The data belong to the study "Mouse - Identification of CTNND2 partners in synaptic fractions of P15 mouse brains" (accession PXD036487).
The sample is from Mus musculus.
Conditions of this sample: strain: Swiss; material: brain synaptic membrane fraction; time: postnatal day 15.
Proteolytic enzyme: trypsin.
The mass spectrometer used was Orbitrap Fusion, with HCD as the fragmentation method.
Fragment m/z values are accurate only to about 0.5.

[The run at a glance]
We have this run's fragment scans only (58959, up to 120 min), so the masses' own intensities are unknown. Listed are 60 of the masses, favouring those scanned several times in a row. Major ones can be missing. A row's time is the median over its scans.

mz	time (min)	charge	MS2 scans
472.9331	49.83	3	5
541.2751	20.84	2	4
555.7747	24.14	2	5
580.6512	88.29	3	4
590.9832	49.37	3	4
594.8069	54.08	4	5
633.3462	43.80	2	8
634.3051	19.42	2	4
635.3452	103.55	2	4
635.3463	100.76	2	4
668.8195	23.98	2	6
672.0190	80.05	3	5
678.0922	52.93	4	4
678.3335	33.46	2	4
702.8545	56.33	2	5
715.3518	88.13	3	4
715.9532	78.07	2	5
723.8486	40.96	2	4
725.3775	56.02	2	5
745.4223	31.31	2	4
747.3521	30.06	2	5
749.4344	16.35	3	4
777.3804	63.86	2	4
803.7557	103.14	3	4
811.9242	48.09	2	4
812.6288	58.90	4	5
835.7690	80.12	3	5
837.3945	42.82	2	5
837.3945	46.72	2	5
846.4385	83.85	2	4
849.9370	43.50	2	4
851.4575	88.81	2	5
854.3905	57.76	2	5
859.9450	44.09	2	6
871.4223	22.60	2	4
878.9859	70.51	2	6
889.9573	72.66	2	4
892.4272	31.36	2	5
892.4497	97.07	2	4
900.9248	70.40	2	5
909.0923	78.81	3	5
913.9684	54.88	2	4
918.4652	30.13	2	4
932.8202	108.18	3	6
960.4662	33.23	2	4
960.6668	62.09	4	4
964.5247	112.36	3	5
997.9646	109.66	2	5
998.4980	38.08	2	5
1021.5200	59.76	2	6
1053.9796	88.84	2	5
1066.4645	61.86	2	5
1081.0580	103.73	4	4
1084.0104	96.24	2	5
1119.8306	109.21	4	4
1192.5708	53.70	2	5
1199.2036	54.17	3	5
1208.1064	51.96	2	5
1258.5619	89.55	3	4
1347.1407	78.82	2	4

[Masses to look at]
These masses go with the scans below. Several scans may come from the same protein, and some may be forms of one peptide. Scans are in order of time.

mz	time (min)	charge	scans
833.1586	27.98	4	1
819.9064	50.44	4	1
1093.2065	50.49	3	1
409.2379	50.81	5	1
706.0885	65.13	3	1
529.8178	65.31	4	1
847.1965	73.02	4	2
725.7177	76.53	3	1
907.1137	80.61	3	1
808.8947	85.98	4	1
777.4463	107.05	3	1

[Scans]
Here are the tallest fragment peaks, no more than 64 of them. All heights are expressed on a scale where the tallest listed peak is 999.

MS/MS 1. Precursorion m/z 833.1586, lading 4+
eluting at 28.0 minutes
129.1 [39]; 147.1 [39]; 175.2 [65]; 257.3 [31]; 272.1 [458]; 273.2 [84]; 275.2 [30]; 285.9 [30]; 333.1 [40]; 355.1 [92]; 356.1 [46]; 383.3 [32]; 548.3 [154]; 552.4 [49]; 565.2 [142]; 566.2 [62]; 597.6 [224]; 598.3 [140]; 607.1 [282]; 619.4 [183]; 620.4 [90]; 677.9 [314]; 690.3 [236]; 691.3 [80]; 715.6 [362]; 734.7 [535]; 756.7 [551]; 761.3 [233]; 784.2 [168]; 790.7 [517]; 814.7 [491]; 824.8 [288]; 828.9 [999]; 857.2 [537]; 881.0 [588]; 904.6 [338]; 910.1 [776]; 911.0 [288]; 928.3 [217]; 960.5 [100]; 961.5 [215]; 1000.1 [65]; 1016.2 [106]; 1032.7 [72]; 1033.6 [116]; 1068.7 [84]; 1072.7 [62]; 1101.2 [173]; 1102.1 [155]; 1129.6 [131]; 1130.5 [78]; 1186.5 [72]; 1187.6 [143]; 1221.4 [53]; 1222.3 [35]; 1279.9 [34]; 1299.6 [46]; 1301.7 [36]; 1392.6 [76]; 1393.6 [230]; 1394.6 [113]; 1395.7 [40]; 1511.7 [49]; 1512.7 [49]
Matched peaks:
| m/z | ion |
|---|---|
| 175.2 | y1 |
| 333.1 | y3 |
| 548.3 | y5 |
| 565.2 | y12^2 |
| 607.1 | b16^3 |
| 619.4 | y6 |
| 620.4 | y6 M+1 |
| 677.9 | b18^3 |
| 690.3 | y7 |
| 691.3 | y7 M+1 |
| 715.6 | b19^3 |
| 734.7 | b20^3 |
| 756.7 | y16^2 |
| 761.3 | y8 |
| 790.7 | b22^3 |
| 824.8 | y17^2 |
| 828.9 | p-H2O^4 |
| 857.2 | b24^3 |
| 881.0 | b25^3 |
| 904.6 | b26^3 |
| 910.1 | b16^2 |
| 928.3 | b27^3 |
| 961.5 | y10 |
| 1000.1 | b29^3 |
| 1016.2 | b18^2 |
| 1032.7 | y11 |
| 1033.6 | b9 |
| 1101.2 | b20^2 |
| 1129.6 | y12 |
| 1130.5 | y12 M+1 |
| 1186.5 | y13 |
| 1299.6 | y14 |
| 1393.6 | y27-H2O^2 or y27-NH3^2 |
| 1511.7 | y16 |
| 1512.7 | y16 M+1 |
Candidate peptides:
1) NSPVERPPRASHSEHHPDLGPAAEAAASQASR [0.90]

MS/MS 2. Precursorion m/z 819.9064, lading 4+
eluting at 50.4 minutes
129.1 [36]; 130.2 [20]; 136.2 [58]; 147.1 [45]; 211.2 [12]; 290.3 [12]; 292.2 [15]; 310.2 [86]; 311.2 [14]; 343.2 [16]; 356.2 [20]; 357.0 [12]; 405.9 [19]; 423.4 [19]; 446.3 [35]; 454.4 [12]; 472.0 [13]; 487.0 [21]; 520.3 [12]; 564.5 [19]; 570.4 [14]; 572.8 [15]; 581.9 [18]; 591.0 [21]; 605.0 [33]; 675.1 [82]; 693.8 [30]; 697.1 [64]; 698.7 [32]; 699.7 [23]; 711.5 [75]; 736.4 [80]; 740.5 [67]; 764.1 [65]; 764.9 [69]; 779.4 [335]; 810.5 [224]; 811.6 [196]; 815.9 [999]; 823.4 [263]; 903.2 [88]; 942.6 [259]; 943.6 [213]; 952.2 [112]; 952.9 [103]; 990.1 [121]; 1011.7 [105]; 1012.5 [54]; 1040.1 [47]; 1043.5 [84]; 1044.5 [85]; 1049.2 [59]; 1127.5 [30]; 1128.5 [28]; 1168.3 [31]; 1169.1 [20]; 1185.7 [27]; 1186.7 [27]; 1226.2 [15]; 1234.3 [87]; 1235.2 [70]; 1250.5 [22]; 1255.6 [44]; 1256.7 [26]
Matched peaks:
| m/z | ion |
|---|---|
| 129.1 | y1-H2O |
| 136.2 | Y immonium |
| 147.1 | y1 |
| 310.2 | y2 |
| 570.4 | y4 |
| 591.0 | y9^2 |
| 675.1 | y17^3 |
| 697.1 | b13^2 |
| 711.5 | b7 |
| 740.5 | b14^2 |
| 779.4 | b22^3 |
| 810.5 | b8 |
| 823.4 | y21^3 |
| 903.2 | b25^3 |
| 942.6 | y7 |
| 952.2 | b26^3 |
| 1011.7 | y17^2 |
| 1040.1 | b20-H2O^2 |
| 1043.5 | y8 |
| 1044.5 | b28^3 |
| 1049.2 | b20^2 |
| 1127.5 | b11 |
| 1168.3 | b22^2 |
| 1185.7 | y20^2 |
| 1234.3 | y21^2 |
| 1255.6 | b12 |
| 1256.7 | b12 M+1 |
Candidate peptides:
1) VSRPEAAVPGYQHSSESVNTHTPQFFIYK [0.99]

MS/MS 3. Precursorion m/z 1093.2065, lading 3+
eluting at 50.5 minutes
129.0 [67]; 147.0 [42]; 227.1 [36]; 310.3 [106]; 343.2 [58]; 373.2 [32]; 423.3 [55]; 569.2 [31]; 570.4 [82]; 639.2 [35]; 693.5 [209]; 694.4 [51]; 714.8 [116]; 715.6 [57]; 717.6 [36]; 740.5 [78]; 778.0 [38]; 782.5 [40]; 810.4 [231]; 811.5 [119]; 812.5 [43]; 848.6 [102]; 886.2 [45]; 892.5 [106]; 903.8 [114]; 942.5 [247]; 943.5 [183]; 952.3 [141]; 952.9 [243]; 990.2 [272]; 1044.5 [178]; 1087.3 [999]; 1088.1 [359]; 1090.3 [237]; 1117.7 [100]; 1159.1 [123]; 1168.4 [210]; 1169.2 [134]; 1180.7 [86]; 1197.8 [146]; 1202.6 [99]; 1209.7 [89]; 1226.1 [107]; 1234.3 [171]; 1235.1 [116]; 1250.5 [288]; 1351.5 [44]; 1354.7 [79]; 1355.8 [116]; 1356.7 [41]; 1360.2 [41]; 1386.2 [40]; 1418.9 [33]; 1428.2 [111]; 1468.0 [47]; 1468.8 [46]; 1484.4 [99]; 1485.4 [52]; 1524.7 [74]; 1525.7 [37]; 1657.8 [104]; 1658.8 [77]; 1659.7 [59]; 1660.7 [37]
Matched peaks:
| m/z | ion |
|---|---|
| 129.0 | y1-H2O |
| 147.0 | y1 |
| 310.3 | y2 |
| 343.2 | b3 |
| 569.2 | b5 |
| 570.4 | y4 |
| 693.5 | b7-H2O |
| 740.5 | b14^2 |
| 810.4 | b8 |
| 811.5 | b8 M+1 |
| 848.6 | b16^2 |
| 903.8 | y24^3 |
| 942.5 | y7 |
| 943.5 | y7 M+1 |
| 952.3 | b26^3 |
| 1044.5 | b28^3 |
| 1087.3 | p-H2O^3 |
| 1117.7 | b21^2 |
| 1159.1 | b22-H2O^2 |
| 1168.4 | b22^2 |
| 1180.7 | y9 |
| 1234.3 | y21^2 |
| 1468.0 | y26^2 |
| 1484.4 | b27^2 |
Candidate peptides:
1) VSRPEAAVPGYQHSSESVNTHTPQFFIYK picked at isotope +1 [0.75]
2) VSRPEAAVPGYQHSSESVN(+0.98)THTPQFFIYK [0.05]

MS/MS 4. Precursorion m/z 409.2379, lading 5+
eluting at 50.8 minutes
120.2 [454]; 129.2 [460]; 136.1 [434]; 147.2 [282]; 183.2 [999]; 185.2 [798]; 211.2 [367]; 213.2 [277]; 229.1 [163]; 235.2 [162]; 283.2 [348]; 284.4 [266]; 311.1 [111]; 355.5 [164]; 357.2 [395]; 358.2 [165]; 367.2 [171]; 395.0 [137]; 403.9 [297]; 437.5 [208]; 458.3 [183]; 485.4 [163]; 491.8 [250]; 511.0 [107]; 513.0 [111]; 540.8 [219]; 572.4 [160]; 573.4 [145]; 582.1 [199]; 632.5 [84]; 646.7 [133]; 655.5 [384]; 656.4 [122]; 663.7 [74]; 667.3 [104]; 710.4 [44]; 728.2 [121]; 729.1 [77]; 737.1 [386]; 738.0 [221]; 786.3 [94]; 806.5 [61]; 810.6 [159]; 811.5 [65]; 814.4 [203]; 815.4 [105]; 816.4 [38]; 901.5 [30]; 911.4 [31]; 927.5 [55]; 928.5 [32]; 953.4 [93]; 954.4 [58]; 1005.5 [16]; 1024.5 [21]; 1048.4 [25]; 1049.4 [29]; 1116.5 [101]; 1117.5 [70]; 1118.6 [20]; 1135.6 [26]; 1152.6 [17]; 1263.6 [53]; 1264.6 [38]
Matched peaks:
| m/z | ion |
|---|---|
| 120.2 | F immonium |
| 129.2 | y1-H2O |
| 136.1 | Y immonium |
| 147.2 | y1 |
| 185.2 | a2 |
| 213.2 | b2 |
| 355.5 | y6^2 |
| 357.2 | y3 |
| 403.9 | y7^2 |
| 437.5 | y11^3 |
| 485.4 | y4 |
| 491.8 | y12^3 |
| 540.8 | y13^3 |
| 572.4 | y5 |
| 582.1 | y10^2 |
| 655.5 | y11^2 |
| 667.3 | b11^2 |
| 737.1 | y12^2 |
| 806.5 | y7 |
| 810.6 | y13^2 |
Candidate peptides:
1) VLPIFYFAREPHSKPIK [0.99]

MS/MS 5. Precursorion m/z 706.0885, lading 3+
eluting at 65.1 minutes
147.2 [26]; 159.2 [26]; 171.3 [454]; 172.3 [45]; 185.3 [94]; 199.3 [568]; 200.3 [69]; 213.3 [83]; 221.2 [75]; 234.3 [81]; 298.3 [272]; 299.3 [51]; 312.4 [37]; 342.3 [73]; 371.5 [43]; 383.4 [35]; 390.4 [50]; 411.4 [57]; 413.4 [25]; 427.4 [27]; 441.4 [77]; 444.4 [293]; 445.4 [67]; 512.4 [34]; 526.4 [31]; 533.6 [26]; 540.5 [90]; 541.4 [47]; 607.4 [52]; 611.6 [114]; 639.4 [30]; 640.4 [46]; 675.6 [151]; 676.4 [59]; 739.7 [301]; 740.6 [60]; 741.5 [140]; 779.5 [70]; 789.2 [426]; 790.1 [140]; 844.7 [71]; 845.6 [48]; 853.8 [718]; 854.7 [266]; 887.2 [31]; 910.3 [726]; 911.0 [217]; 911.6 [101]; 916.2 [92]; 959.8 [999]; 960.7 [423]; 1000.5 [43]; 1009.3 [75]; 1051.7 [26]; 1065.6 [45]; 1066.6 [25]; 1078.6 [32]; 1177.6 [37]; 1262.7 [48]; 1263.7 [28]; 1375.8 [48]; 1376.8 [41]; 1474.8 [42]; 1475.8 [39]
Matched peaks:
| m/z | ion |
|---|---|
| 147.2 | y1 |
| 171.3 | a2 |
| 199.3 | b2 |
| 234.3 | y2 |
| 298.3 | b3 |
| 371.5 | y7^2 |
| 383.4 | a4 |
| 411.4 | b4 |
| 427.4 | y4-NH3 |
| 444.4 | y4 |
| 445.4 | y4 M+1 |
| 512.4 | a5 |
| 533.6 | y10^2 |
| 540.5 | b5 |
| 611.6 | y11^2 |
| 639.4 | b6 |
| 675.6 | y12^2 |
| 739.7 | y13^2 |
| 741.5 | y7 |
| 789.2 | y14^2 |
| 853.8 | y15^2 |
| 910.3 | y16^2 |
| 959.8 | y17^2 |
| 1009.3 | y18^2 |
| 1051.7 | b9 |
| 1065.6 | y10 |
| 1066.6 | y10 M+1 |
| 1375.8 | b12 |
| 1376.8 | b12 M+1 |
Candidate peptides:
1) VVVLEVQQRPQVPSIPISK [0.99]

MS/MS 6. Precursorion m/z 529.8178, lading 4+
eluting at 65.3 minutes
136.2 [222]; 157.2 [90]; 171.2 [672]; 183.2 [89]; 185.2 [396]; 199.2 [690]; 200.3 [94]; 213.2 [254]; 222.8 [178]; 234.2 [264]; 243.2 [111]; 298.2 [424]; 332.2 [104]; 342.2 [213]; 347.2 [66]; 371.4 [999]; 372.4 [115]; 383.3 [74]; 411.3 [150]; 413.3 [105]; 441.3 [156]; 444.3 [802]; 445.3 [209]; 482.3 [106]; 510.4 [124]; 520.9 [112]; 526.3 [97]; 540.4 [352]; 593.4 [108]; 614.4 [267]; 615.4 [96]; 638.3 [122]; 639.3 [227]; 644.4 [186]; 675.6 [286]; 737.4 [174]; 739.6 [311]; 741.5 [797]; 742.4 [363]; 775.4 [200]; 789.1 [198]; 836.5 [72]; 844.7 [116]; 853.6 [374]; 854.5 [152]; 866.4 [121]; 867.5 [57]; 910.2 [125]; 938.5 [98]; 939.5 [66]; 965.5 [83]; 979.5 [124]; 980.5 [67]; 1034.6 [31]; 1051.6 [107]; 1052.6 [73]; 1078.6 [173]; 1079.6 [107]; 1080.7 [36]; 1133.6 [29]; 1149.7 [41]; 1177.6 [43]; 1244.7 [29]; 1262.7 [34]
The same neutral mass as scan 5, in a different charge state and at about the same time. Recurring here: that scan's y4, y7, y7^2, y12^2, y13^2, y14^2, y15^2 and y16^2.
Matched peaks:
| m/z | ion |
|---|---|
| 171.2 | a2 |
| 199.2 | b2 |
| 222.8 | y4^2 |
| 234.2 | y2 |
| 298.2 | b3 |
| 347.2 | y3 |
| 371.4 | y7^2 |
| 383.3 | a4 |
| 411.3 | b4 |
| 444.3 | y4 |
| 445.3 | y4 M+1 |
| 526.3 | b9^2 |
| 540.4 | b5 |
| 639.3 | b6 or b11^2 |
| 644.4 | y6 |
| 675.6 | y12^2 |
| 737.4 | b13^2 |
| 739.6 | y13^2 |
| 741.5 | y7 |
| 742.4 | y7 M+1 |
| 789.1 | y14^2 |
| 844.7 | y15-H2O^2 |
| 853.6 | y15^2 |
| 910.2 | y16^2 |
| 1034.6 | b9-NH3 |
| 1051.6 | b9 |
| 1052.6 | b9 M+1 |
Candidate peptides:
1) VVVLEVQQRPQVPSIPISK [0.99]

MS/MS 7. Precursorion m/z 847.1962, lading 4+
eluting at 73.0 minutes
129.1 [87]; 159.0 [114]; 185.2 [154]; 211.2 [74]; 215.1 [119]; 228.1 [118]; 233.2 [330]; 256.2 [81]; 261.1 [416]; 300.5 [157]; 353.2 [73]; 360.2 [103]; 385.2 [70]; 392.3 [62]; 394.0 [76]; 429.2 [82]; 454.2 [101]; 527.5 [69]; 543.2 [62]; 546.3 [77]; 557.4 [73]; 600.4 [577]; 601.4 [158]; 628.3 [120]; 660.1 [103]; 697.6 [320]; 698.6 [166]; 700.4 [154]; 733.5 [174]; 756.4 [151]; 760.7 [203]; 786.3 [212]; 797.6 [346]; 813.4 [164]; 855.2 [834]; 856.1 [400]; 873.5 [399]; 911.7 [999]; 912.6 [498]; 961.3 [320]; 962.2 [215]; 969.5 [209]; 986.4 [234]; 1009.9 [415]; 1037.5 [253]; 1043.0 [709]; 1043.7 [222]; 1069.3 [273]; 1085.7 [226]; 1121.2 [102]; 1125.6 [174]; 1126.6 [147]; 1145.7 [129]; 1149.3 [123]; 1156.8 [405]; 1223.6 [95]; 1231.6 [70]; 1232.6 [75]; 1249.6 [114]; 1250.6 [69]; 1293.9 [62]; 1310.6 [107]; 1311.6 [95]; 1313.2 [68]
Matched peaks:
| m/z | ion |
|---|---|
| 233.2 | a2 |
| 261.1 | b2 |
| 360.2 | b3 |
| 385.2 | y3-NH3 |
| 429.2 | b4-H2O |
| 628.3 | y5 |
| 697.6 | y12^2 |
| 733.5 | b14^2 or a7 |
| 756.4 | y6 |
| 797.6 | y14^2 |
| 855.2 | y15^2 |
| 873.5 | b8-NH3 |
| 911.7 | y16^2 |
| 961.3 | y17^2 |
| 986.4 | b9-H2O |
| 1009.9 | y28^3 |
| 1043.0 | y29^3 |
| 1069.3 | y19^2 |
| 1231.6 | b12-H2O |
| 1232.6 | b12-NH3 |
| 1249.6 | b12 |
| 1250.6 | b12 M+1 |
| 1313.2 | y24^2 |
Candidate peptides:
1) FLVSVSKENSSASEVLDSLSQSVHVKPENLR [0.90]

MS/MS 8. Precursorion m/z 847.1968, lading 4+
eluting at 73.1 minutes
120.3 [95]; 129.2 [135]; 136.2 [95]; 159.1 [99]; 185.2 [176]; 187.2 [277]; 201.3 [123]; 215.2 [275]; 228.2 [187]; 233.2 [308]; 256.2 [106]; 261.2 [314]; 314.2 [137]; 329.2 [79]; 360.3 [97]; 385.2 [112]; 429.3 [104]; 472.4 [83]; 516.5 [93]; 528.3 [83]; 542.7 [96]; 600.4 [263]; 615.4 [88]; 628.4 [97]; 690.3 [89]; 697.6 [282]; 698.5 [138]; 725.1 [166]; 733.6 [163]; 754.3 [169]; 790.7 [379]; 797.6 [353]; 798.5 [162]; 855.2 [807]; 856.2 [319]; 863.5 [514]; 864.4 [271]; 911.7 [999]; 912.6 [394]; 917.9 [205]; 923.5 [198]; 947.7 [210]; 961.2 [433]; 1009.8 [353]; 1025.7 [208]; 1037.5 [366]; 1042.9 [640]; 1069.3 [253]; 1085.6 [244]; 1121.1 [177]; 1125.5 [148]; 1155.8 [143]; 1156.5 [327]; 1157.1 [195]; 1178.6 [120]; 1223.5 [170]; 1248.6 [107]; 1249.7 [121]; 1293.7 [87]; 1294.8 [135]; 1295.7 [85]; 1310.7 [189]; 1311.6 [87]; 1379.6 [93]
The same precursor as scan 7 and at about the same time. The peaks in common include scan 7's y12^2, y14^2, y15^2, y16^2, y17^2, y19^2, y28^3 and y29^3.
Matched peaks:
| m/z | ion |
|---|---|
| 233.2 | a2 |
| 261.2 | b2 |
| 360.3 | b3 |
| 385.2 | y3-NH3 |
| 429.3 | b4-H2O |
| 528.3 | b5-H2O |
| 615.4 | b6-H2O |
| 628.4 | y5 |
| 697.6 | y12^2 |
| 797.6 | y14^2 |
| 855.2 | y15^2 |
| 911.7 | y16^2 |
| 947.7 | y26^3 |
| 961.2 | y17^2 |
| 1009.8 | y28^3 |
| 1025.7 | y18^2 |
| 1042.9 | y29^3 |
| 1069.3 | y19^2 |
| 1178.6 | y10 or b11 |
| 1248.6 | y23^2 |
| 1249.7 | b12 |
| 1379.6 | b26^2 |
Candidate peptides:
1) FLVSVSKENSSASEVLDSLSQSVHVKPENLR [0.99]

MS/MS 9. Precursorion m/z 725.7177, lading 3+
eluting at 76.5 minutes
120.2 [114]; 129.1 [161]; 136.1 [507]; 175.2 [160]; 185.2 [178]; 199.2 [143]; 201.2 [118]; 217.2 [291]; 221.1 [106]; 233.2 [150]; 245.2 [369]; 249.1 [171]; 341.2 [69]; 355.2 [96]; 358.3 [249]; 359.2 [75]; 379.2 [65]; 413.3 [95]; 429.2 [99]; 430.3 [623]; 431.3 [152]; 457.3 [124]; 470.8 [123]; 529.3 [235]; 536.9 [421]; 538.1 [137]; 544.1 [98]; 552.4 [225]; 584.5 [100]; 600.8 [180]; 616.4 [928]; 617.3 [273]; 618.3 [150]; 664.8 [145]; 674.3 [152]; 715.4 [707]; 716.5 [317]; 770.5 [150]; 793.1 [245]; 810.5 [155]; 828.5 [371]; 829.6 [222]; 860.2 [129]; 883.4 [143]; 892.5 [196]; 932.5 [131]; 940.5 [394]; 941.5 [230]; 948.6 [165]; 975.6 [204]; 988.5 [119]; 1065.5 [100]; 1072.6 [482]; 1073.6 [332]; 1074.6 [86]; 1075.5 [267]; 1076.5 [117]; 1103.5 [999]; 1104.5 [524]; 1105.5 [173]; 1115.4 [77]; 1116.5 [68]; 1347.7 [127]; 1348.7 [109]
Matched peaks:
| m/z | ion |
|---|---|
| 120.2 | F immonium |
| 136.1 | Y immonium |
| 175.2 | y1 |
| 245.2 | y2-NH3 |
| 358.3 | y7^2 |
| 413.3 | b4-NH3 or y4-NH3 |
| 430.3 | y4 or b4 |
| 470.8 | b9^2 |
| 529.3 | y5 |
| 536.9 | y10^2 |
| 552.4 | b10^2 |
| 600.8 | b11^2 |
| 616.4 | y6 |
| 617.3 | y6 M+1 |
| 674.3 | b12^2 |
| 715.4 | y7 |
| 716.5 | y7 M+1 |
| 770.5 | b7 |
| 810.5 | y8-H2O |
| 828.5 | y8 |
| 829.6 | y8 M+1 |
| 883.4 | b8 |
| 940.5 | b9 |
| 941.5 | b9 M+1 |
| 948.6 | b18-H2O^2 |
| 975.6 | y9 |
| 1072.6 | y10 |
| 1073.6 | y10 M+1 |
| 1103.5 | b10 |
| 1104.5 | b10 M+1 |
| 1347.7 | b12 |
| 1348.7 | b12 M+1 |
Candidate peptides:
1) GLCRPENIGYPFLVSVPASR [0.99]

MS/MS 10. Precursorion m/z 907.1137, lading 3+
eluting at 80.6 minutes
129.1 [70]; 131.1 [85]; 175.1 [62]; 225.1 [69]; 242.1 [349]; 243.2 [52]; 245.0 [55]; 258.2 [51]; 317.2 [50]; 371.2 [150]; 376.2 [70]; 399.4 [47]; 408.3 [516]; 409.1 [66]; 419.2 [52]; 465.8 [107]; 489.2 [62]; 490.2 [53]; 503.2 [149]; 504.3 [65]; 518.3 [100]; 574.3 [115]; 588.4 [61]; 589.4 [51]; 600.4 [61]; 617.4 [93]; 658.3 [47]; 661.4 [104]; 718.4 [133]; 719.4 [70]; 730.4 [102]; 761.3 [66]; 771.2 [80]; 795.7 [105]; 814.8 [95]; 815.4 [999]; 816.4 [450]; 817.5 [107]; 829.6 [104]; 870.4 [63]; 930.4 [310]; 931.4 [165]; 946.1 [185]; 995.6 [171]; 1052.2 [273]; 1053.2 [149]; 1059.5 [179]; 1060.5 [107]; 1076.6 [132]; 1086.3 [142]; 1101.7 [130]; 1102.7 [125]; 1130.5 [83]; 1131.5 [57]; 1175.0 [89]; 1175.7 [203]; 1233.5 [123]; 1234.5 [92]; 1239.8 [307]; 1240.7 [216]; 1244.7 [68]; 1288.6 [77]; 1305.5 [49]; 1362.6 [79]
Matched peaks:
| m/z | ion |
|---|---|
| 175.1 | y1 |
| 225.1 | b2-NH3 |
| 242.1 | b2 |
| 317.2 | y3 |
| 371.2 | b3 |
| 408.3 | y9^2 |
| 465.8 | y10^2 |
| 503.2 | y5 |
| 504.3 | y5 M+1 |
| 518.3 | b4 |
| 574.3 | y6 |
| 617.4 | y13^2 or b5 |
| 661.4 | y7 |
| 718.4 | y8 |
| 719.4 | y8 M+1 |
| 730.4 | b6 |
| 795.7 | b14^2 |
| 815.4 | y9 |
| 816.4 | y9 M+1 |
| 829.6 | b7 |
| 930.4 | y10 |
| 931.4 | y10 M+1 |
| 946.1 | y19^2 |
| 995.6 | y20^2 |
| 1052.2 | y21^2 |
| 1059.5 | y11 |
| 1060.5 | y11 M+1 |
| 1101.7 | y22^2 |
| 1130.5 | y12 |
| 1131.5 | y12 M+1 |
| 1175.0 | y23^2 |
| 1233.5 | y13 |
| 1234.5 | y13 M+1 |
| 1239.8 | y24^2 |
| 1244.7 | b11 |
| 1362.6 | y14 |
Candidate peptides:
1) LQEFVLVASKELECAEDPGSAGEAAR [0.99]

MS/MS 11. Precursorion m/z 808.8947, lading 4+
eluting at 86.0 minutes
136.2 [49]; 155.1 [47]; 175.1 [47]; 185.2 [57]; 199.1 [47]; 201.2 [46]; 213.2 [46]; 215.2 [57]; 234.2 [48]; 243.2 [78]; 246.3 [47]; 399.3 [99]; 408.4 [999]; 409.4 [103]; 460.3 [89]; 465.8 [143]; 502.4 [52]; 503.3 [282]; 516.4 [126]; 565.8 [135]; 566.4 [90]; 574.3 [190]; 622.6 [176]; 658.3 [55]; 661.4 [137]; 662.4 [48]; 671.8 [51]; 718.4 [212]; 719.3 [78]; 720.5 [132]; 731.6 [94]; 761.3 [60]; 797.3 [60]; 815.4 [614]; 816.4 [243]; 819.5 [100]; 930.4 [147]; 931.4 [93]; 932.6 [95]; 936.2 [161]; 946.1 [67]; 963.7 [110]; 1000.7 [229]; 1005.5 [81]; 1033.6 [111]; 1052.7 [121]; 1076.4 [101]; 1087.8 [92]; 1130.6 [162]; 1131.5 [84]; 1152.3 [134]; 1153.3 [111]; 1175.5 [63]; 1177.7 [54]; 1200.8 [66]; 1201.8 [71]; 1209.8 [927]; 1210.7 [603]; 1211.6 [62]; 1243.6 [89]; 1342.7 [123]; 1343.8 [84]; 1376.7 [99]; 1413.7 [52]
Compared with scan 10, this peptide measures about 513.23 Da heavier. Shared peaks include that scan's y6, y7, y8, y9, y9^2, y10, y10^2 and y19^2. Moved by the same mass: scan 10's b6 to 1243.6 (b10 here), b7 to 1342.7 (b11 here).
Matched peaks:
| m/z | ion |
|---|---|
| 175.1 | y1 |
| 201.2 | a2 |
| 246.3 | y2 |
| 408.4 | y9^2 |
| 465.8 | y10^2 |
| 503.3 | y5 |
| 516.4 | b8^2 |
| 565.8 | b9^2 or y12^2 |
| 574.3 | y6 |
| 622.6 | b10^2 |
| 661.4 | y7 |
| 662.4 | y7 M+1 |
| 671.8 | b11^2 |
| 718.4 | y8 |
| 719.3 | y8 M+1 |
| 815.4 | y9 |
| 816.4 | y9 M+1 |
| 930.4 | y10 |
| 931.4 | y10 M+1 |
| 936.2 | b16^2 |
| 946.1 | y19^2 |
| 1000.7 | b17^2 |
| 1087.8 | b19^2 |
| 1130.6 | b9 or y12 |
| 1152.3 | b20^2 |
| 1209.8 | b21^2 |
| 1243.6 | b10 |
| 1342.7 | b11 |
| 1343.8 | b11 M+1 |
| 1413.7 | b12 |
Candidate peptides:
1) NNERLQEFVLVASKELECAEDPGSAGEAAR [0.98]

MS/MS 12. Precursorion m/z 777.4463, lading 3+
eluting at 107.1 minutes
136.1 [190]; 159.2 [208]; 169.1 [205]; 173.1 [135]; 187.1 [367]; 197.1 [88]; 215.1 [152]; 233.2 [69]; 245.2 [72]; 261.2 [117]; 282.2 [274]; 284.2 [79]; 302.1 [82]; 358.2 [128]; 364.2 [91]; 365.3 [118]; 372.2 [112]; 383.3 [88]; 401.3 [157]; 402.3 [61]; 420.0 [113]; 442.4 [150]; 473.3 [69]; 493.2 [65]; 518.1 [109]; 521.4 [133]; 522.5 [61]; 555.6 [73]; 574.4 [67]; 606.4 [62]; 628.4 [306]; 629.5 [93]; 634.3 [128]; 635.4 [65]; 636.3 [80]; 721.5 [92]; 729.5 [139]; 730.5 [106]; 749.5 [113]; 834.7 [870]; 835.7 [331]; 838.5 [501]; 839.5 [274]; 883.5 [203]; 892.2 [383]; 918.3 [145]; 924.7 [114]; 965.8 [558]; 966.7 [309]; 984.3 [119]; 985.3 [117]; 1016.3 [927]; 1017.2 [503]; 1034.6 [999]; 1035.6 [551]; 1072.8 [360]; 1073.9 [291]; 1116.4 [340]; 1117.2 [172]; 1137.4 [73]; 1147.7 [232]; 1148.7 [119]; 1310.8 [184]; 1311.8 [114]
Matched peaks:
| m/z | ion |
|---|---|
| 136.1 | Y immonium |
| 159.2 | a2 |
| 169.1 | b2-H2O |
| 187.1 | b2 |
| 282.2 | b3-H2O |
| 383.3 | b4-H2O or y10^3 |
| 401.3 | b4 |
| 420.0 | y7^2 |
| 518.1 | y9^2 |
| 574.4 | y10^2 |
| 628.4 | y5 |
| 629.5 | y5 M+1 |
| 834.7 | y14^2 |
| 838.5 | y7 |
| 839.5 | y7 M+1 |
| 883.5 | y15-NH3^2 or y15-H2O^2 |
| 892.2 | y15^2 |
| 965.8 | y16^2 |
| 1016.3 | y17^2 |
| 1034.6 | y9 |
| 1035.6 | y9 M+1 |
| 1072.8 | y18^2 |
| 1116.4 | y19^2 |
| 1147.7 | y10 |
| 1148.7 | y10 M+1 |
| 1310.8 | y11 |
| 1311.8 | y11 M+1 |
Candidate peptides:
1) VSITFDPFLYLPVPLPQKQK [0.99]

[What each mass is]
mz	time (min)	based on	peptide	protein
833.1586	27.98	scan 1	NSPVERPPRASHSEHHPDLGPAAEAAASQASR	Usp19
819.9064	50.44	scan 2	VSRPEAAVPGYQHSSESVNTHTPQFFIYK	Usp19
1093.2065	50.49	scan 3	VSRPEAAVPGYQHSSESVNTHTPQFFIYK picked at isotope +1 (uncertain)	Usp19, if the peptide is right
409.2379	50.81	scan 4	VLPIFYFAREPHSKPIK	Usp19
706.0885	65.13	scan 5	VVVLEVQQRPQVPSIPISK	Usp19
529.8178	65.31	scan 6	VVVLEVQQRPQVPSIPISK	Usp19
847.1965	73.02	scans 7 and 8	FLVSVSKENSSASEVLDSLSQSVHVKPENLR	Usp19
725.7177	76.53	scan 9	GLCRPENIGYPFLVSVPASR	Usp19
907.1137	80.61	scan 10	LQEFVLVASKELECAEDPGSAGEAAR	Usp19
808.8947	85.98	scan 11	NNERLQEFVLVASKELECAEDPGSAGEAAR	Usp19
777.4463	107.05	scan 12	VSITFDPFLYLPVPLPQKQK	Usp19

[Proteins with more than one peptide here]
- Scans 1, 2, 4, 5, 6, 7, 8, 9, 10, 11 and 12: 9 peptides of Ubiquitin carboxyl-terminal hydrolase 19 (Usp19, Q3UJD6). These scans cover residues 704-771, 814-832, 873-892, 1007-1035, 1067-1096 and 1257-1288 of its 1360 residues. Scan 3 may belong here too.